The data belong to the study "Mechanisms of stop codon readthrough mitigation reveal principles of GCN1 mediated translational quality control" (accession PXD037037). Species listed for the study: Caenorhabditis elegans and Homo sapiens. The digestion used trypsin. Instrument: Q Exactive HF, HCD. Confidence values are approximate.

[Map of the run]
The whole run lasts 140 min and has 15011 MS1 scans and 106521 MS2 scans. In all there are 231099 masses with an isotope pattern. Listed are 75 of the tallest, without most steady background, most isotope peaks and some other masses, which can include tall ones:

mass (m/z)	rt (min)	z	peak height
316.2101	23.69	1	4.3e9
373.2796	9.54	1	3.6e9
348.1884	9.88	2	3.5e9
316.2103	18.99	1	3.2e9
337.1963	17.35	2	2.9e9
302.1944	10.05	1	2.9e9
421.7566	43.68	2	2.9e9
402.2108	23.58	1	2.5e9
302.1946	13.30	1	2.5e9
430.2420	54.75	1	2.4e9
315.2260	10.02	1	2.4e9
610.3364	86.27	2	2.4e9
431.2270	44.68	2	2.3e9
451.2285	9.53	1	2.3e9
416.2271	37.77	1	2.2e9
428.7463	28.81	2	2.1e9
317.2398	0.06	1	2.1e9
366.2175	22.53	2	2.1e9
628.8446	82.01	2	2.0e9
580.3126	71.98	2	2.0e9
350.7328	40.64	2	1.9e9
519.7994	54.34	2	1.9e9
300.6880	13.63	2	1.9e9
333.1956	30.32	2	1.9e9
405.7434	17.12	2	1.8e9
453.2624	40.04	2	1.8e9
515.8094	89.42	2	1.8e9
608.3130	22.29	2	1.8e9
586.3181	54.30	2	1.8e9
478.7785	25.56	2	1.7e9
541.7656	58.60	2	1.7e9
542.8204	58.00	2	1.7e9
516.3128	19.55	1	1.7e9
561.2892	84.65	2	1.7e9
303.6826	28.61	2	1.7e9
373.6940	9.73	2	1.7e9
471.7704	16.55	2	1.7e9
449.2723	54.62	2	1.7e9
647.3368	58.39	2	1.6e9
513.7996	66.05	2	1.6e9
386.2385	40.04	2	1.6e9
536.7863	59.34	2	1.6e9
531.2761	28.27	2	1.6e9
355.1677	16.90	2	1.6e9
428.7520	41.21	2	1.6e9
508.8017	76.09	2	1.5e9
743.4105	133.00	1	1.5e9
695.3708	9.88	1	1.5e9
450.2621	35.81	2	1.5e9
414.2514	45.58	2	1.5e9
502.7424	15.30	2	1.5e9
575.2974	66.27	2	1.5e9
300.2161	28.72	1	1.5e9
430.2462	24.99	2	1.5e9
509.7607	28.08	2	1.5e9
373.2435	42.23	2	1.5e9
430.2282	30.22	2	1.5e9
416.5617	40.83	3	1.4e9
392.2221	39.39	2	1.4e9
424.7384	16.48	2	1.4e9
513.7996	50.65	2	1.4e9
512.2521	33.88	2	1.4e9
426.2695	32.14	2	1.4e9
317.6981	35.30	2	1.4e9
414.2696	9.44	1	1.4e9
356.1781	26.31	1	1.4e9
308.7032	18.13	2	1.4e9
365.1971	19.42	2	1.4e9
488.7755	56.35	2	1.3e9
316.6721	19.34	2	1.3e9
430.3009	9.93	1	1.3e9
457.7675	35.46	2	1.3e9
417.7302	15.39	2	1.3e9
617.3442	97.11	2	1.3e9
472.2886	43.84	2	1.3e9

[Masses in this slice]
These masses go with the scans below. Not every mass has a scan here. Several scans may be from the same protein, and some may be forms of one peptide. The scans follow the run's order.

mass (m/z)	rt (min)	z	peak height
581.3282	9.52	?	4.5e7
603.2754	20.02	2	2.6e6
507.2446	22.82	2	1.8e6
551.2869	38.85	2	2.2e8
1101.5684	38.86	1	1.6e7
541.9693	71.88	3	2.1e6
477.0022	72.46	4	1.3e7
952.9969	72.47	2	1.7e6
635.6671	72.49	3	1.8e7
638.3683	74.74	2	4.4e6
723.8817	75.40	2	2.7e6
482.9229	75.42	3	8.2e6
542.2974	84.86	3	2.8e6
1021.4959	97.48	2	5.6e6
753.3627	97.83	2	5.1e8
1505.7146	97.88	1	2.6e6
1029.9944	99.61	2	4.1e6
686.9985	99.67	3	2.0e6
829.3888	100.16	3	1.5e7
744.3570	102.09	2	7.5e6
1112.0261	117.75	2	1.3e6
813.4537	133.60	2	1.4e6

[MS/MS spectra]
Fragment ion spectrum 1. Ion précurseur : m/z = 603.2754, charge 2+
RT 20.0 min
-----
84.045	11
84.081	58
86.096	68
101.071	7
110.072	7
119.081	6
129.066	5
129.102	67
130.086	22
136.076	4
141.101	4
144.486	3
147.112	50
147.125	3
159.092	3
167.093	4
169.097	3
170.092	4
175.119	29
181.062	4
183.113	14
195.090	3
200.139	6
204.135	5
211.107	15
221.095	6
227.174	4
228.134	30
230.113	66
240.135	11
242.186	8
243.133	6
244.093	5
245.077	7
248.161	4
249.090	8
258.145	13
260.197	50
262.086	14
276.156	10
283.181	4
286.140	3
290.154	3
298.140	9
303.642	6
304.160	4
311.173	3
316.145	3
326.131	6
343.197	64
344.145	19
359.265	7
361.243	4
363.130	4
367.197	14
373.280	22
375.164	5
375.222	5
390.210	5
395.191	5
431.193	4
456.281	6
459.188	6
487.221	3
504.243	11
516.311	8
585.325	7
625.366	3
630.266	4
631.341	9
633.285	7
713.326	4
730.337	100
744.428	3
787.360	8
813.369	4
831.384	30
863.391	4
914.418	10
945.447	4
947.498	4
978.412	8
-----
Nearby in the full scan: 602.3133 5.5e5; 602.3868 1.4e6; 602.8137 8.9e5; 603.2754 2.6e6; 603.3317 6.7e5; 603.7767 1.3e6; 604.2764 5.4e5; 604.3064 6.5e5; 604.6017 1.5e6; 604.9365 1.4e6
Matched peaks:
m/z 175.119: y1
m/z 304.160: y2
m/z 504.243: y4
m/z 633.285: y5
m/z 730.337: y6
m/z 831.384: y7
m/z 978.412: y8
m/z 228.134: b2
m/z 375.164: b3
m/z 487.221: y4-NH3
m/z 813.369: y7-H2O
m/z 914.418: y8-CH4SO
m/z 211.107: b2-NH3
m/z 311.173: b3-CH4SO
m/z 459.188: b4-NH3
m/z 200.139: a2
m/z 363.130: int. NM[Oxidation]T
m/z 84.045: imm E-H2O
m/z 86.096: imm L/I
Peptide call: LNM[Oxidation]TPEEAER
Posterior probability: 0.99

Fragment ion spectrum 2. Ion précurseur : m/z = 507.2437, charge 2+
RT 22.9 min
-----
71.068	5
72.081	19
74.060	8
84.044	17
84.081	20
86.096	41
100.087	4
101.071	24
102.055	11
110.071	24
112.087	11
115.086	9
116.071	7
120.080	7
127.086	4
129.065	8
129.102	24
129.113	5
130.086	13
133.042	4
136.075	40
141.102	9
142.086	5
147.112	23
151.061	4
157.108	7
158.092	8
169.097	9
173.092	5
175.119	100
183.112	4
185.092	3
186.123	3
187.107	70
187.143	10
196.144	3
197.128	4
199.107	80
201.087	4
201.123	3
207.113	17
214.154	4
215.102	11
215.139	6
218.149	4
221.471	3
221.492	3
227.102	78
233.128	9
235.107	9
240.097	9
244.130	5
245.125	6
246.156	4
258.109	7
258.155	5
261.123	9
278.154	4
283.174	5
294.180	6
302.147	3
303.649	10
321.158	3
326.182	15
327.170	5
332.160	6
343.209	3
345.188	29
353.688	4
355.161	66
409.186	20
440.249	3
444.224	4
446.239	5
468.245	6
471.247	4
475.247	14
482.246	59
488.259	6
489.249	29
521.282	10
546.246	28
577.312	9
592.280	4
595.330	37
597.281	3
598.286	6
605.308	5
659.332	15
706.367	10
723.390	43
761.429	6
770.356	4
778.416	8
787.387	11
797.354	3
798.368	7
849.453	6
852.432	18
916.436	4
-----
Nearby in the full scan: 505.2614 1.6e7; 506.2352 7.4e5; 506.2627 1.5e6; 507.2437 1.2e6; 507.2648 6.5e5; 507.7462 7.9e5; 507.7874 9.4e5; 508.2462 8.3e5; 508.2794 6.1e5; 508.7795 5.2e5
Matched peaks:
m/z 175.119: y1
m/z 409.186: y3
m/z 546.246: y4
m/z 659.332: y5
m/z 787.387: y6
m/z 916.436: y7
m/z 227.102: b2
m/z 355.161: b3
m/z 468.245: b4
m/z 605.308: b5
m/z 157.108: y1-H2O
m/z 158.092: y1-NH3
m/z 258.155: y2-CH4SO
m/z 345.188: y3-CH4SO
m/z 482.246: y4-CH4SO
m/z 595.330: y5-CH4SO
m/z 723.390: y6-CH4SO
m/z 770.356: y6-NH3
m/z 852.432: y7-CH4SO
m/z 199.107: a2
m/z 440.249: a4
m/z 577.312: a5
m/z 475.247: parent-CH4SO^2+
m/z 84.044: imm E-H2O
m/z 86.096: imm L/I
m/z 101.071: imm Q
m/z 102.055: imm E
m/z 110.071: imm H
m/z 112.087: imm R-NH3
m/z 129.113: imm R
Peptide call: PEQLHSM[Oxidation]R
Posterior probability: 0.99

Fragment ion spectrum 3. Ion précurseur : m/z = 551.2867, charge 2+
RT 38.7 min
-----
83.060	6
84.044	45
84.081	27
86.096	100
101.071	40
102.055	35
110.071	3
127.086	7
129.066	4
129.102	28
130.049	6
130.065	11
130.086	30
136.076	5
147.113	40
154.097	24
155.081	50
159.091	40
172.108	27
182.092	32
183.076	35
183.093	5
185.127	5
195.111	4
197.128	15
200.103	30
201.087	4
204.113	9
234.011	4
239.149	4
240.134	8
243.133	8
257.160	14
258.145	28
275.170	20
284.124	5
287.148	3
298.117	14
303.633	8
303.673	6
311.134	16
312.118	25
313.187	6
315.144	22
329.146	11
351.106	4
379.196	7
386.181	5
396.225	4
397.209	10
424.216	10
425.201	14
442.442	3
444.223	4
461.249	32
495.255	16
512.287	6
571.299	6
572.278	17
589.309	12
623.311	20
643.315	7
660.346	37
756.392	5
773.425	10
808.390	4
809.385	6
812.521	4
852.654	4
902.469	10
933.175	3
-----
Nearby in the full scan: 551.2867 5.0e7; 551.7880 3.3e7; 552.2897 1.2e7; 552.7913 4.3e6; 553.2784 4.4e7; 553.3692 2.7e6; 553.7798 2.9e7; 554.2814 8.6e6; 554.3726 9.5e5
Matched peaks:
m/z 147.113: y1
m/z 275.170: y2
m/z 461.249: y3
m/z 589.309: y4
m/z 660.346: y5
m/z 773.425: y6
m/z 902.469: y7
m/z 200.103: b2
m/z 329.146: b3
m/z 129.102: y1-H2O
m/z 130.086: y1-NH3
m/z 257.160: y2-H2O
m/z 258.145: y2-NH3
m/z 444.223: y3-NH3
m/z 571.299: y4-H2O
m/z 572.278: y4-NH3
m/z 643.315: y5-NH3
m/z 756.392: y6-NH3
m/z 182.092: b2-H2O
m/z 183.076: b2-NH3
m/z 311.134: b3-H2O
m/z 312.118: b3-NH3
m/z 424.216: b4-H2O
m/z 425.201: b4-NH3
m/z 495.255: b5-H2O
m/z 623.311: b6-H2O
m/z 809.385: b7-H2O
m/z 101.071: a1
m/z 172.108: a2
m/z 185.127: int. LA
m/z 201.087: int. AE
m/z 243.133: int. EL
m/z 287.148: int. QW-CO
m/z 313.187: int. LAQ
m/z 315.144: int. QW
m/z 386.181: int. AQW
m/z 84.044: imm E-H2O
m/z 84.081: imm K-NH3
m/z 86.096: imm L/I
m/z 102.055: imm E
m/z 159.091: imm W
Peptide call: QAELAQWQK
Posterior probability: 0.99

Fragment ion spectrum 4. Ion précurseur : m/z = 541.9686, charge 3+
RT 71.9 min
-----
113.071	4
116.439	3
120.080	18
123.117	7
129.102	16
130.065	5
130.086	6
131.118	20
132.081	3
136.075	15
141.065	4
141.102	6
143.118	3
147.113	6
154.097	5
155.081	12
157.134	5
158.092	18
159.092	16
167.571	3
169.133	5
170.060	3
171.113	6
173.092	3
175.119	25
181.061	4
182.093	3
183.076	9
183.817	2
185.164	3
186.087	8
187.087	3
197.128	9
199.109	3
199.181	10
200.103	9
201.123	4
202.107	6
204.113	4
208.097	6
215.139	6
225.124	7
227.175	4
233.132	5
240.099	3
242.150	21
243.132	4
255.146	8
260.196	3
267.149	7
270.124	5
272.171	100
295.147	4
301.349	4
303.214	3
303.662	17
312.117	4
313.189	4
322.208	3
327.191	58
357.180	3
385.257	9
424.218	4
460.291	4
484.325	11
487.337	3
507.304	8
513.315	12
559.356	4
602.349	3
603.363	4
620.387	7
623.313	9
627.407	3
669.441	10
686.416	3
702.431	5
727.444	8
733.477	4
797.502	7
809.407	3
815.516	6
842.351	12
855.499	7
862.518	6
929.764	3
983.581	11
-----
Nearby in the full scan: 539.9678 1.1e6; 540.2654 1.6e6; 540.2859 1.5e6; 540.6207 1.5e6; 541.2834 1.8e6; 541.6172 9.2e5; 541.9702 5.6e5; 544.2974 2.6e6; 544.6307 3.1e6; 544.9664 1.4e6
Compared with scan 3, this peptide measures about 522.33 Da heavier. Shared peaks include that scan's b2. Moved by the same mass: that scan's y1 to 669.441 (y5 here), y2 to 797.502 (y6 here), y3 to 983.581 (y7 here).
Matched peaks:
m/z 175.119: y1
m/z 272.171: y2
m/z 385.257: y3
m/z 484.325: y4
m/z 669.441: y5
m/z 797.502: y6
m/z 983.581: y7
m/z 200.103: b2
m/z 158.092: y1-NH3
m/z 255.146: y2-NH3
m/z 182.093: b2-H2O
m/z 183.076: b2-NH3
m/z 312.117: b3-NH3
m/z 424.218: b4-H2O
m/z 623.313: b6-H2O
m/z 313.189: int. LAQ
m/z 159.092: imm W
Peptide call: QAELAQWQK[Carbamidomethyl]VLPR
Posterior probability: 0.90

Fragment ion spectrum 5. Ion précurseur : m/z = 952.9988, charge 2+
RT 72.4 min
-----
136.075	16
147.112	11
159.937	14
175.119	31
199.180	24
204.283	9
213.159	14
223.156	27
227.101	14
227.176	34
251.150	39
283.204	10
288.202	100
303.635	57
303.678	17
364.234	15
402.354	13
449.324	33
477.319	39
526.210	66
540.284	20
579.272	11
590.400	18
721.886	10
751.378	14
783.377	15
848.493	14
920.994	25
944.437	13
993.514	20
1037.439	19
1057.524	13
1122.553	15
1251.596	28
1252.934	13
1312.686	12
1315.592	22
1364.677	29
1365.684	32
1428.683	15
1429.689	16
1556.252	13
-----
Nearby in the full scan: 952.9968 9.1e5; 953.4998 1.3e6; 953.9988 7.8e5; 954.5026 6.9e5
Matched peaks:
m/z 175.119: y1
m/z 288.202: y2
m/z 540.284: y4
m/z 944.437: y7
m/z 1057.524: y8
m/z 1315.592: y10
m/z 1428.683: y11
m/z 783.377: y12^2+
m/z 227.176: b2
m/z 477.319: b4
m/z 590.400: b5
m/z 848.493: b7
m/z 1365.684: b11
m/z 993.514: y8-CH4SO
m/z 1122.553: y9-CH4SO
m/z 1251.596: y10-CH4SO
m/z 1364.677: y11-CH4SO
m/z 751.378: y12-CH4SO^2+
m/z 199.180: a2
m/z 449.324: a4
m/z 920.994: parent-CH4SO^2+
m/z 223.156: int. LH-CO
m/z 251.150: int. LH
m/z 364.234: int. LLH
m/z 1429.689: y11 13C
Peptide call: LLLHLEELQM[Oxidation]EHDIR
Posterior probability: 0.99

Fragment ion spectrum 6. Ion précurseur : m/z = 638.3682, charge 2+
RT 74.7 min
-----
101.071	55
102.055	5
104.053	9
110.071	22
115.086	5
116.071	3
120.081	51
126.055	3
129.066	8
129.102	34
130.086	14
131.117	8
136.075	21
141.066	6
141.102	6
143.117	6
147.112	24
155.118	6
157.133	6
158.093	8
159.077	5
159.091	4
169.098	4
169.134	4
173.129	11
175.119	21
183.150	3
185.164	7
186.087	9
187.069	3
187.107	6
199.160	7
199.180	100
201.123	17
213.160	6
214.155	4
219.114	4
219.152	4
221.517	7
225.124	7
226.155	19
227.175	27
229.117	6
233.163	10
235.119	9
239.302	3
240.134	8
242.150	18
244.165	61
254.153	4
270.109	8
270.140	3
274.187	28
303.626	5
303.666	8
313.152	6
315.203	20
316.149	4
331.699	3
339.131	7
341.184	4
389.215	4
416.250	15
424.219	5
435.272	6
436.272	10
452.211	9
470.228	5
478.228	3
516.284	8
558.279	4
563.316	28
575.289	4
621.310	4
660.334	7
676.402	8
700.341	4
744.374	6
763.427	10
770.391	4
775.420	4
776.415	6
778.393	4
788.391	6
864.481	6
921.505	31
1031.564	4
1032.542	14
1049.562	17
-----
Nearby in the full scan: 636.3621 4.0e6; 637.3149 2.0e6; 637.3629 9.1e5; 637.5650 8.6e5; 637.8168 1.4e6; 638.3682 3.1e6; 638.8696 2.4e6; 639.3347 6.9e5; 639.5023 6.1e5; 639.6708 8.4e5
Matched peaks:
m/z 147.112: y1
m/z 244.165: y2
m/z 315.203: y3
m/z 416.250: y4
m/z 563.316: y5
m/z 676.402: y6
m/z 763.427: y7
m/z 864.481: y8
m/z 921.505: y9
m/z 1049.562: y10
m/z 227.175: b2
m/z 129.102: y1-H2O
m/z 130.086: y1-NH3
m/z 226.155: y2-H2O
m/z 1032.542: y10-NH3
m/z 516.284: y10-H2O^2+
m/z 199.180: a2
m/z 141.066: int. GT-H2O
m/z 141.102: int. AP-CO
m/z 158.093: int. QG-CO
m/z 159.077: int. GT
m/z 169.098: int. AP
m/z 173.129: int. SI-CO
m/z 186.087: int. QG
m/z 201.123: int. SI
m/z 214.155: int. LQ-CO
m/z 242.150: int. LQ
m/z 101.071: imm Q
m/z 120.081: imm F
Peptide call: LLQGTSIFTAPK
Posterior probability: 0.99

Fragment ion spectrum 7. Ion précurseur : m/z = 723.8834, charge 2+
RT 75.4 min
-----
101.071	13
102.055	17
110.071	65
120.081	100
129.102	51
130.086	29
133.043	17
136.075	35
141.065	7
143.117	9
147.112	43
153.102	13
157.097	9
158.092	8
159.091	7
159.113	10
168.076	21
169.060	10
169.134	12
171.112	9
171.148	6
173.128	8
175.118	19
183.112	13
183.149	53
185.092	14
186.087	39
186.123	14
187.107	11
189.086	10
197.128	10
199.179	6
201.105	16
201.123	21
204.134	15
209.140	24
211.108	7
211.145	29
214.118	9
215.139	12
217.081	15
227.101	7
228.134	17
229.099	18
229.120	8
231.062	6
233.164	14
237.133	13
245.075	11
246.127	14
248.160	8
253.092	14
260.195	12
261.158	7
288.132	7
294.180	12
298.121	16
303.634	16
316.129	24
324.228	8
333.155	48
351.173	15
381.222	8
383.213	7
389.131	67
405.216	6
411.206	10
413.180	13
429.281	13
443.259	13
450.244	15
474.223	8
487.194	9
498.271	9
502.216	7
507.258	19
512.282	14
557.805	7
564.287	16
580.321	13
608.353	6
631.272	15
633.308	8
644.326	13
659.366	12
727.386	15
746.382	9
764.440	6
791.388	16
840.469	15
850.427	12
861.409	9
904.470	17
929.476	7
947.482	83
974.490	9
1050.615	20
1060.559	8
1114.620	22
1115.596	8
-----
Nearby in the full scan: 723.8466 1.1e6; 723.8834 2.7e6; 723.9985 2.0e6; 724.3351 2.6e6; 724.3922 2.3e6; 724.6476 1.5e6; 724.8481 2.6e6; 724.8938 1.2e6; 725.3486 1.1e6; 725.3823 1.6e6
Matched peaks:
m/z 147.112: y1
m/z 204.134: y2
m/z 351.173: y3
m/z 450.244: y4
m/z 507.258: y5
m/z 644.326: y6
m/z 791.388: y7
m/z 904.470: y8
m/z 1114.620: y10
m/z 557.805: y10^2+
m/z 186.087: b2
m/z 333.155: b3
m/z 129.102: y1-H2O
m/z 130.086: y1-NH3
m/z 186.123: y2-H2O
m/z 187.107: y2-NH3
m/z 443.259: y5-CH4SO
m/z 580.321: y6-CH4SO
m/z 727.386: y7-CH4SO
m/z 840.469: y8-CH4SO
m/z 1050.615: y10-CH4SO
m/z 168.076: b2-H2O
m/z 169.060: b2-NH3
m/z 316.129: b3-NH3
m/z 413.180: b4-NH3
m/z 101.071: a1
m/z 158.092: a2
m/z 324.228: int. PII
m/z 608.353: int. PIIFH
m/z 110.071: imm H
m/z 120.081: imm F
Peptide call: QGFPIIFHGVM[Oxidation]GK
Posterior probability: 0.99

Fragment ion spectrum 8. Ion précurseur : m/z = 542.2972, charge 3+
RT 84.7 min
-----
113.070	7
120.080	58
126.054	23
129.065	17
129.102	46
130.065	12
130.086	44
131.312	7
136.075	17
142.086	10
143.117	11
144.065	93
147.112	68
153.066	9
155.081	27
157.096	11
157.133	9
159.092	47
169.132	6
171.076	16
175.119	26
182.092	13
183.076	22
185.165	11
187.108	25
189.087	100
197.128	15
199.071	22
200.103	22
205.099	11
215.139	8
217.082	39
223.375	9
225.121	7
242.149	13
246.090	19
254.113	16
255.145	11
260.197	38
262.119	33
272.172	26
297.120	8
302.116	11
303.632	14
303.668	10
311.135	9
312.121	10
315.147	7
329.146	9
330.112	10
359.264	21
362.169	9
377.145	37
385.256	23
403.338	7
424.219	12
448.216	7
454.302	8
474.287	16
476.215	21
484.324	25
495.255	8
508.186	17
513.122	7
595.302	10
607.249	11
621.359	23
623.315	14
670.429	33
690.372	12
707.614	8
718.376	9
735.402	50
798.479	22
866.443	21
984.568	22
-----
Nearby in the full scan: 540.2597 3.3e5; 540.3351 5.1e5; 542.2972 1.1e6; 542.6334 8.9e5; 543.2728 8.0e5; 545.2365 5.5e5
Relative to scan 4, this peptide measures about 0.99 Da heavier. Shared peaks include scan 4's b2, y1, y2, y3 and y4. Moved by the same mass: that scan's y5 to 670.429, y6 to 798.479, y7 to 984.568.
Matched peaks:
m/z 175.119: y1
m/z 272.172: y2
m/z 385.256: y3
m/z 484.324: y4
m/z 670.429: y5
m/z 798.479: y6
m/z 984.568: y7
m/z 200.103: b2
m/z 329.146: b3
m/z 255.145: y2-NH3
m/z 182.092: b2-H2O
m/z 183.076: b2-NH3
m/z 311.135: b3-H2O
m/z 312.121: b3-NH3
m/z 424.219: b4-H2O
m/z 495.255: b5-H2O
m/z 623.315: b6-H2O
m/z 159.092: imm W
Peptide call: QAELAQWQK[Carboxymethyl]VLPR
Posterior probability: 0.75

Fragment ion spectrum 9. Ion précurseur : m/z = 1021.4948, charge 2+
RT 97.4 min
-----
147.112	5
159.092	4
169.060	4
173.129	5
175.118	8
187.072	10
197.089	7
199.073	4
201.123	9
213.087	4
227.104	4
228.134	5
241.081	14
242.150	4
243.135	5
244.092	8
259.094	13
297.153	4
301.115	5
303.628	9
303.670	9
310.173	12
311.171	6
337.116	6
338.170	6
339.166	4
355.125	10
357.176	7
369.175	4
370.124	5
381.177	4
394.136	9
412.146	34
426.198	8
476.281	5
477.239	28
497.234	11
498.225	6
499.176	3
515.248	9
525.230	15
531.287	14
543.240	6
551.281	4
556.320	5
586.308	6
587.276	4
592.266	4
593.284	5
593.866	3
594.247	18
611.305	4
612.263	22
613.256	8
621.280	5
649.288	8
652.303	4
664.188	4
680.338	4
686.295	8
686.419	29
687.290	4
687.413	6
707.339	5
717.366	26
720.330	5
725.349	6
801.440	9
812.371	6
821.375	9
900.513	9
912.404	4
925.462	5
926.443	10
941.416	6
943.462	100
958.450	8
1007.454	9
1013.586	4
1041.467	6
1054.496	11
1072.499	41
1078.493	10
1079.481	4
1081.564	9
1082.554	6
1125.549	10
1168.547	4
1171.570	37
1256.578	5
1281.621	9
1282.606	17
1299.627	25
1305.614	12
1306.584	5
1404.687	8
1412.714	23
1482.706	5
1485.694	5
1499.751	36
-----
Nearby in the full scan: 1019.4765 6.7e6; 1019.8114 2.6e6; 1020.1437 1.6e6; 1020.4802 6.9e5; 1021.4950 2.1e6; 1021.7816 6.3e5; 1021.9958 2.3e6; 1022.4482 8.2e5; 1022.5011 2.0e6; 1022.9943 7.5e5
Matched peaks:
m/z 531.287: y4
m/z 717.366: y5
m/z 943.462: y7
m/z 1072.499: y8
m/z 1171.570: y9
m/z 1299.627: y10
m/z 1412.714: y11
m/z 1499.751: y12
m/z 187.072: b2
m/z 543.240: b6
m/z 243.135: y2-H2O
m/z 357.176: y3-H2O
m/z 926.443: y7-NH3
m/z 1054.496: y8-H2O
m/z 1281.621: y10-H2O
m/z 1282.606: y10-NH3
m/z 1482.706: y12-NH3
m/z 169.060: b2-H2O
m/z 355.125: b4-H2O
m/z 412.146: b5-H2O
m/z 525.230: b6-H2O
m/z 612.263: b7-H2O
m/z 725.349: b8-H2O
m/z 515.248: a6
m/z 173.129: int. LS-CO
m/z 201.123: int. LS
m/z 227.104: int. EP
m/z 228.134: int. QV
m/z 242.150: int. LQ
m/z 244.092: int. NE
m/z 301.115: int. GEGG
m/z 812.371: int. PEWRNE
m/z 159.092: imm W
Peptide call: EGEGGLSLQVEPEWRNEL
Posterior probability: 0.99

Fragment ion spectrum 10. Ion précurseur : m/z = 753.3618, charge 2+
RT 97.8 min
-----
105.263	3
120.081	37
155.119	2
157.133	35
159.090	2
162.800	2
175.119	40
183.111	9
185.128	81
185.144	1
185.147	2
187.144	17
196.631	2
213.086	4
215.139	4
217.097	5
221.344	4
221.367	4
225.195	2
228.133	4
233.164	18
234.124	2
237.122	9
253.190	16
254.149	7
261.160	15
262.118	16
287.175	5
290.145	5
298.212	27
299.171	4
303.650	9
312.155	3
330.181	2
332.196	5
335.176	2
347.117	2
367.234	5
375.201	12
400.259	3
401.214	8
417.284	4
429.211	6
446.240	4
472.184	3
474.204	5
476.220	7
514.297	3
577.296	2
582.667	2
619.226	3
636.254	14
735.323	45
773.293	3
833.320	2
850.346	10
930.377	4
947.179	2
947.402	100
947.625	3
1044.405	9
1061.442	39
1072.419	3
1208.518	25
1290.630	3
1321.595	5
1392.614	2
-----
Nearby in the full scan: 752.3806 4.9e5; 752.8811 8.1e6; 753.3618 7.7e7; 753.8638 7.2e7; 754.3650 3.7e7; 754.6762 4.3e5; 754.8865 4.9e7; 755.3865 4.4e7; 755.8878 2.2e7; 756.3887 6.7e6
Matched peaks:
m/z 175.119: y1
m/z 290.145: y2
m/z 476.220: y3
m/z 636.254: y4
m/z 735.323: y5
m/z 850.346: y6
m/z 947.402: y7
m/z 474.204: y7^2+
m/z 1061.442: y8
m/z 1208.518: y9
m/z 1321.595: y10
m/z 185.128: b2
m/z 298.212: b3
m/z 619.226: y4-NH3
m/z 833.320: y6-NH3
m/z 930.377: y7-NH3
m/z 157.133: a2
m/z 213.086: int. PD
m/z 233.164: int. LF-CO
m/z 234.124: int. FN-CO
m/z 261.160: int. LF
m/z 262.118: int. FN
m/z 312.155: int. PDV
m/z 332.196: int. ALF
m/z 347.117: int. C[Carbamidomethyl]W
m/z 375.201: int. LFN
m/z 446.240: int. ALFN
m/z 472.184: int. PDVC[Carbamidomethyl]
m/z 773.293: int. PDVC[Carbamidomethyl]WD
m/z 120.081: imm F
m/z 159.090: imm W
Peptide call: LALFNPDVC[Carbamidomethyl]WDR
Posterior probability: 0.99

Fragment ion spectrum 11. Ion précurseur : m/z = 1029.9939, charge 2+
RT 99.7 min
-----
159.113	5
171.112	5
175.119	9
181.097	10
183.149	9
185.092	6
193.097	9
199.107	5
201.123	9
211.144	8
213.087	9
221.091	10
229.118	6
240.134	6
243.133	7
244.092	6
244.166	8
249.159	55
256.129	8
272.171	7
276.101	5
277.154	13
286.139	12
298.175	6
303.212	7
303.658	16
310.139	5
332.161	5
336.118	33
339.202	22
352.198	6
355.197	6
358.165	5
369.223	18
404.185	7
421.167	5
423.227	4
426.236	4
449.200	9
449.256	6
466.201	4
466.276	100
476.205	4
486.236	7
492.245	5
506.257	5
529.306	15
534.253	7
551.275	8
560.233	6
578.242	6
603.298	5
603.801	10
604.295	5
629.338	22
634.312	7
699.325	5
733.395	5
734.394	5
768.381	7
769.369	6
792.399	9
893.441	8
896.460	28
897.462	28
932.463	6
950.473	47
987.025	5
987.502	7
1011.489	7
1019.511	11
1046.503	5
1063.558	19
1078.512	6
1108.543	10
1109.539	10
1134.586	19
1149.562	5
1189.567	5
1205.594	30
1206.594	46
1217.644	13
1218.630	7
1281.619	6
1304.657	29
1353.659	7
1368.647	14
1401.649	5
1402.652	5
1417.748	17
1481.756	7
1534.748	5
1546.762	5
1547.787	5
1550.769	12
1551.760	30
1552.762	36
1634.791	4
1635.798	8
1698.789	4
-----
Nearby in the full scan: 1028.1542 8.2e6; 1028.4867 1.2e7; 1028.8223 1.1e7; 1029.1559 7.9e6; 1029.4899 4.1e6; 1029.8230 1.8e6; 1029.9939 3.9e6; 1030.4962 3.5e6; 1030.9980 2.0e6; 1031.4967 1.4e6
Matched peaks:
m/z 175.119: y1
m/z 272.171: y2
m/z 369.223: y3
m/z 466.276: y4
m/z 629.338: y5
m/z 792.399: y6
m/z 893.441: y7
m/z 950.473: y8
m/z 1063.558: y9
m/z 1134.586: y10
m/z 1281.619: y11
m/z 1368.647: y12
m/z 1481.756: y13
m/z 221.091: b2
m/z 336.118: b3
m/z 449.200: b4
m/z 578.242: b5
m/z 352.198: y3-NH3
m/z 449.256: y4-NH3
m/z 932.463: y8-H2O
m/z 1304.657: y12-CH4SO
m/z 1417.748: y13-CH4SO
m/z 560.233: b5-H2O
m/z 193.097: a2
m/z 332.161: int. M[Oxidation]AL
Peptide call: GYDLELSM[Oxidation]ALGTYYPPPR
Posterior probability: 0.99

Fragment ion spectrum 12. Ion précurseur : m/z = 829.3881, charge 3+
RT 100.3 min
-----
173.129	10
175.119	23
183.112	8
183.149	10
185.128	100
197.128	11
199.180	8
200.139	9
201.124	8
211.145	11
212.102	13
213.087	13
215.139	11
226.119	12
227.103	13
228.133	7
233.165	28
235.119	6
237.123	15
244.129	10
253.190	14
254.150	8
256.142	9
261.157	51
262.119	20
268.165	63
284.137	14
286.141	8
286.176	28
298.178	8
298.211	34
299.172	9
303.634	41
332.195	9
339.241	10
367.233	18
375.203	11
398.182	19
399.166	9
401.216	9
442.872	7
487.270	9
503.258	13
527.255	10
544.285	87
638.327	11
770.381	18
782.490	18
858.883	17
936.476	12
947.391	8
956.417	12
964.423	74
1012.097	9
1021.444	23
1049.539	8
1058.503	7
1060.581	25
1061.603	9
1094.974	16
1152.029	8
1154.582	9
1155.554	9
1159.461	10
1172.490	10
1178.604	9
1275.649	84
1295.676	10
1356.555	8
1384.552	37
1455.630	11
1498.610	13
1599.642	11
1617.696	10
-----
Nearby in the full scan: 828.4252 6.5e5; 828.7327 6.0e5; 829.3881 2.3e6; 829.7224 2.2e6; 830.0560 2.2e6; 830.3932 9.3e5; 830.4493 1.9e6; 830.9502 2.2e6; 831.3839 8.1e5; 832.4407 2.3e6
Matched peaks:
m/z 261.157: y2
m/z 544.285: y4
m/z 770.381: y6
m/z 1155.554: y9
m/z 964.423: y15^2+
m/z 1021.444: y16^2+
m/z 1094.974: y17^2+
m/z 185.128: b2
m/z 298.211: b3
m/z 858.883: b14^2+
m/z 244.129: y2-NH3
m/z 527.255: y4-NH3
m/z 1599.642: y12-NH3
m/z 332.195: int. ALF
m/z 375.203: int. LFN
m/z 398.182: int. PWN
Peptide call: LALFNPDVC[Carbamidomethyl]WDRNN[Deamidated]PEPWNK
Posterior probability: 0.45
Runners-up: LALFNPDVC[Carbamidomethyl]WDRN[Deamidated]NPEPWNK, 0.45
Too few site-determining ions to place the modification firmly.

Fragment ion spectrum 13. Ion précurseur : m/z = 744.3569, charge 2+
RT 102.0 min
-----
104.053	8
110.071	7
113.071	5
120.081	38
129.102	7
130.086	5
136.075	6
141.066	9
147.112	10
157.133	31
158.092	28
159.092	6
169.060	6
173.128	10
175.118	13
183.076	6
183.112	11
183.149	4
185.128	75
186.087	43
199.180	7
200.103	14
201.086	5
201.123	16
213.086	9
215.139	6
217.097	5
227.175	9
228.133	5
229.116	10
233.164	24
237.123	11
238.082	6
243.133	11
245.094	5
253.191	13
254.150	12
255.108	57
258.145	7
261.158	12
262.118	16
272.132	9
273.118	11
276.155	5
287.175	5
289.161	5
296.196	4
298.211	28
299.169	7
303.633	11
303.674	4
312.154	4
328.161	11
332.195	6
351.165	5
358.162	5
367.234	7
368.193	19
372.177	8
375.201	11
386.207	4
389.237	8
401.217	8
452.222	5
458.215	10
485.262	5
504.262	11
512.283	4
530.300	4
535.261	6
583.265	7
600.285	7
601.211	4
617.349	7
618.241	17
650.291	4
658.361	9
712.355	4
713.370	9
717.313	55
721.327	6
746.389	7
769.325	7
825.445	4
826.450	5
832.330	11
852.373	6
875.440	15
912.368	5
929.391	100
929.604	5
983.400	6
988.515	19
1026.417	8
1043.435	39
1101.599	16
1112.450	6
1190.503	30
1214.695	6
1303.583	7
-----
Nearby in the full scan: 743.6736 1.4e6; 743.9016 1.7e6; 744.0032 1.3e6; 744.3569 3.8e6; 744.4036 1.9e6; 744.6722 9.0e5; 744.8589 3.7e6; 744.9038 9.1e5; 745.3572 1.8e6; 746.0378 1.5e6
Compared with scan 10, the neutral mass is about 18.01 Da lighter. Shared peaks include scan 10's b2, b3 and y1. Shifted by that mass: that scan's y2 to 272.132, y3 to 458.215, y4 to 618.241, y5 to 717.313, y6 to 832.330.
Matched peaks:
m/z 175.118: y1
m/z 272.132: y2
m/z 458.215: y3
m/z 618.241: y4
m/z 717.313: y5
m/z 832.330: y6
m/z 929.391: y7
m/z 1043.435: y8
m/z 1190.503: y9
m/z 1303.583: y10
m/z 185.128: b2
m/z 298.211: b3
m/z 158.092: y1-NH3
m/z 255.108: y2-NH3
m/z 601.211: y4-NH3
m/z 912.368: y7-NH3
m/z 1026.417: y8-NH3
m/z 157.133: a2
m/z 213.086: int. PD
m/z 233.164: int. LF-CO
m/z 261.158: int. LF
m/z 262.118: int. FN
m/z 312.154: int. PDV
m/z 332.195: int. ALF
m/z 375.201: int. LFN
m/z 120.081: imm F
m/z 159.092: imm W
Peptide call: LALFNPDVC[Carbamidomethyl]WD[Dehydrated]R
Posterior probability: 0.90

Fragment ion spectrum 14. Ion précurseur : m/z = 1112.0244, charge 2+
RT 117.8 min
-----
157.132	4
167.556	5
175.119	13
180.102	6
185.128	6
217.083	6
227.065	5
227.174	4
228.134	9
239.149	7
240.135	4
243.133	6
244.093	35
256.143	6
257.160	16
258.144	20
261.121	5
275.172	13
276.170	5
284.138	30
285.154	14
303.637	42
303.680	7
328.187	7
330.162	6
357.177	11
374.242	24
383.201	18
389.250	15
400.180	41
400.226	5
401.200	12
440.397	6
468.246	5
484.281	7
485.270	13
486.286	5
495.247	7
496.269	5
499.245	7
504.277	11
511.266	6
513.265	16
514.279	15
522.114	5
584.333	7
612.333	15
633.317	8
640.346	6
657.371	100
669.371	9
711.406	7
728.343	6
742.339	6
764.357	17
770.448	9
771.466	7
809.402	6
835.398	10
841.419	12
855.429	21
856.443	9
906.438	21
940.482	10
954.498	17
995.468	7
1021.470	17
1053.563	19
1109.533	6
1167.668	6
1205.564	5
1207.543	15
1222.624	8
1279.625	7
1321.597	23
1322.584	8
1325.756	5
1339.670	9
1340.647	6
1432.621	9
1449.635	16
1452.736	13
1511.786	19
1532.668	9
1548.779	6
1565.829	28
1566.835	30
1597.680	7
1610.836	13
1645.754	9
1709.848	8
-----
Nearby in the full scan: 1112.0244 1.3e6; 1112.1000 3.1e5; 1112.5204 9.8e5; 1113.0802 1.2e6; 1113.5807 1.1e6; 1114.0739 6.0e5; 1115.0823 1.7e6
Matched peaks:
m/z 175.119: y1
m/z 276.170: y2
m/z 389.250: y3
m/z 504.277: y4
m/z 633.317: y5
m/z 764.357: y6
m/z 835.398: y7
m/z 906.438: y8
m/z 1021.470: y9
m/z 1207.543: y10
m/z 1321.597: y11
m/z 1449.635: y12
m/z 185.128: b2
m/z 401.200: b4
m/z 514.279: b5
m/z 1432.621: y12-NH3
m/z 1532.668: y13-CH4SO
m/z 1645.754: y14-CH4SO
m/z 496.269: b5-H2O
m/z 157.132: a2
Peptide call: LASEILM[Oxidation]QNWDAAMEDLTR
Posterior probability: 0.99

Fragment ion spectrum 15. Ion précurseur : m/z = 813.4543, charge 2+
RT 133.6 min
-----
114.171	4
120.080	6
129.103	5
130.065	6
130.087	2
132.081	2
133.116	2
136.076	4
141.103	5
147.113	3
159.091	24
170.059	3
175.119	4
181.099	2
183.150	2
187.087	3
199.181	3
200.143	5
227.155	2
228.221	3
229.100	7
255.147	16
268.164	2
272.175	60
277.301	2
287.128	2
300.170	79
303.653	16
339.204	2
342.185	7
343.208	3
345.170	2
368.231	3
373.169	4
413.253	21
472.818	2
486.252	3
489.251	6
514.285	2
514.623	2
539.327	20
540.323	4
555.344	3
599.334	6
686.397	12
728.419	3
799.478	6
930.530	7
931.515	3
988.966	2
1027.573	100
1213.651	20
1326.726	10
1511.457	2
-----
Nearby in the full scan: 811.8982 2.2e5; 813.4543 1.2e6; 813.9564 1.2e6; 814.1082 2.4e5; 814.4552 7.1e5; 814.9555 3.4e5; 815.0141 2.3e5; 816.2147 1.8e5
Matched peaks:
m/z 175.119: y1
m/z 272.175: y2
m/z 343.208: y3
m/z 539.327: y5
m/z 686.397: y6
m/z 799.478: y7
m/z 1027.573: y9
m/z 514.285: y9^2+
m/z 1213.651: y10
m/z 1326.726: y11
m/z 300.170: b2
m/z 413.253: b3
m/z 599.334: b4
m/z 255.147: y2-NH3
m/z 229.100: int. PM
m/z 268.164: int. PVA
m/z 342.185: int. PML
m/z 489.251: int. PMLF
m/z 120.080: imm F
m/z 159.091: imm W
Peptide call: WLLWPMLFPVAPR
Posterior probability: 0.99

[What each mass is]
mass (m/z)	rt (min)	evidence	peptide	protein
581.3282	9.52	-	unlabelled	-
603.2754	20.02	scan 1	LNM[Oxidation]TPEEAER	EIF3E
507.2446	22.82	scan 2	PEQLHSM[Oxidation]R	COA3
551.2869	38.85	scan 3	QAELAQWQK	COA3
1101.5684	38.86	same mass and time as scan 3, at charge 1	QAELAQWQK	COA3
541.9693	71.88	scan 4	QAELAQWQK[Carbamidomethyl]VLPR	COA3
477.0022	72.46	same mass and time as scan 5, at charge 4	LLLHLEELQM[Oxidation]EHDIR	MOV10
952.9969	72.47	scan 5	LLLHLEELQM[Oxidation]EHDIR	MOV10
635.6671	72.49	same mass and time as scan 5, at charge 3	LLLHLEELQM[Oxidation]EHDIR	MOV10
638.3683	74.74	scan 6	LLQGTSIFTAPK	MOV10
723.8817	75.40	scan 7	QGFPIIFHGVM[Oxidation]GK	MOV10
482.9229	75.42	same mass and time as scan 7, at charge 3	QGFPIIFHGVM[Oxidation]GK	MOV10
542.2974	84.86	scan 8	QAELAQWQK[Carboxymethyl]VLPR (uncertain)	COA3, if the peptide is right
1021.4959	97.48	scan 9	EGEGGLSLQVEPEWRNEL	MOV10
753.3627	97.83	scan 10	LALFNPDVC[Carbamidomethyl]WDR	NDUFA4
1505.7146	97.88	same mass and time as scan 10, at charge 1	LALFNPDVC[Carbamidomethyl]WDR	NDUFA4
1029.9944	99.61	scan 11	GYDLELSM[Oxidation]ALGTYYPPPR	MOV10
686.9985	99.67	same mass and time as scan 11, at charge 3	GYDLELSM[Oxidation]ALGTYYPPPR	MOV10
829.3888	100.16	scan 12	LALFNPDVC[Carbamidomethyl]WDRNN[Deamidated]PEPWNK (site uncertain)	NDUFA4
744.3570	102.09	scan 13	LALFNPDVC[Carbamidomethyl]WD[Dehydrated]R	NDUFA4
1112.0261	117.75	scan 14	LASEILM[Oxidation]QNWDAAMEDLTR	EIF3E
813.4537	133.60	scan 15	WLLWPMLFPVAPR	MOV10

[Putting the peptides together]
- Scans 1 and 14: 2 peptides of Eukaryotic translation initiation factor 3 subunit E (EIF3E, P60228, Homo sapiens). These scans cover residues 173-191 and 360-369 of its 445 residues.
- Scans 2, 3 and 4: 3 peptides of Cytochrome c oxidase assembly factor 3 homolog, mitochondrial (COA3, Q9Y2R0, Homo sapiens). These scans cover residues 32-52 of its 106 residues. Scan 8 may belong here too.
- Scans 5, 6, 7, 9, 11 and 15: 6 peptides of Helicase MOV-10 (MOV10, Q9HCE1, Homo sapiens). These scans cover residues 282-299, 307-318, 342-356, 467-479, 772-784 and 986-1003 of its 1003 residues.
- Scans 10, 12 and 13: 2 peptides of Cytochrome c oxidase subunit NDUFA4 (NDUFA4, O00483, Homo sapiens). These scans cover residues 36-55 of its 81 residues.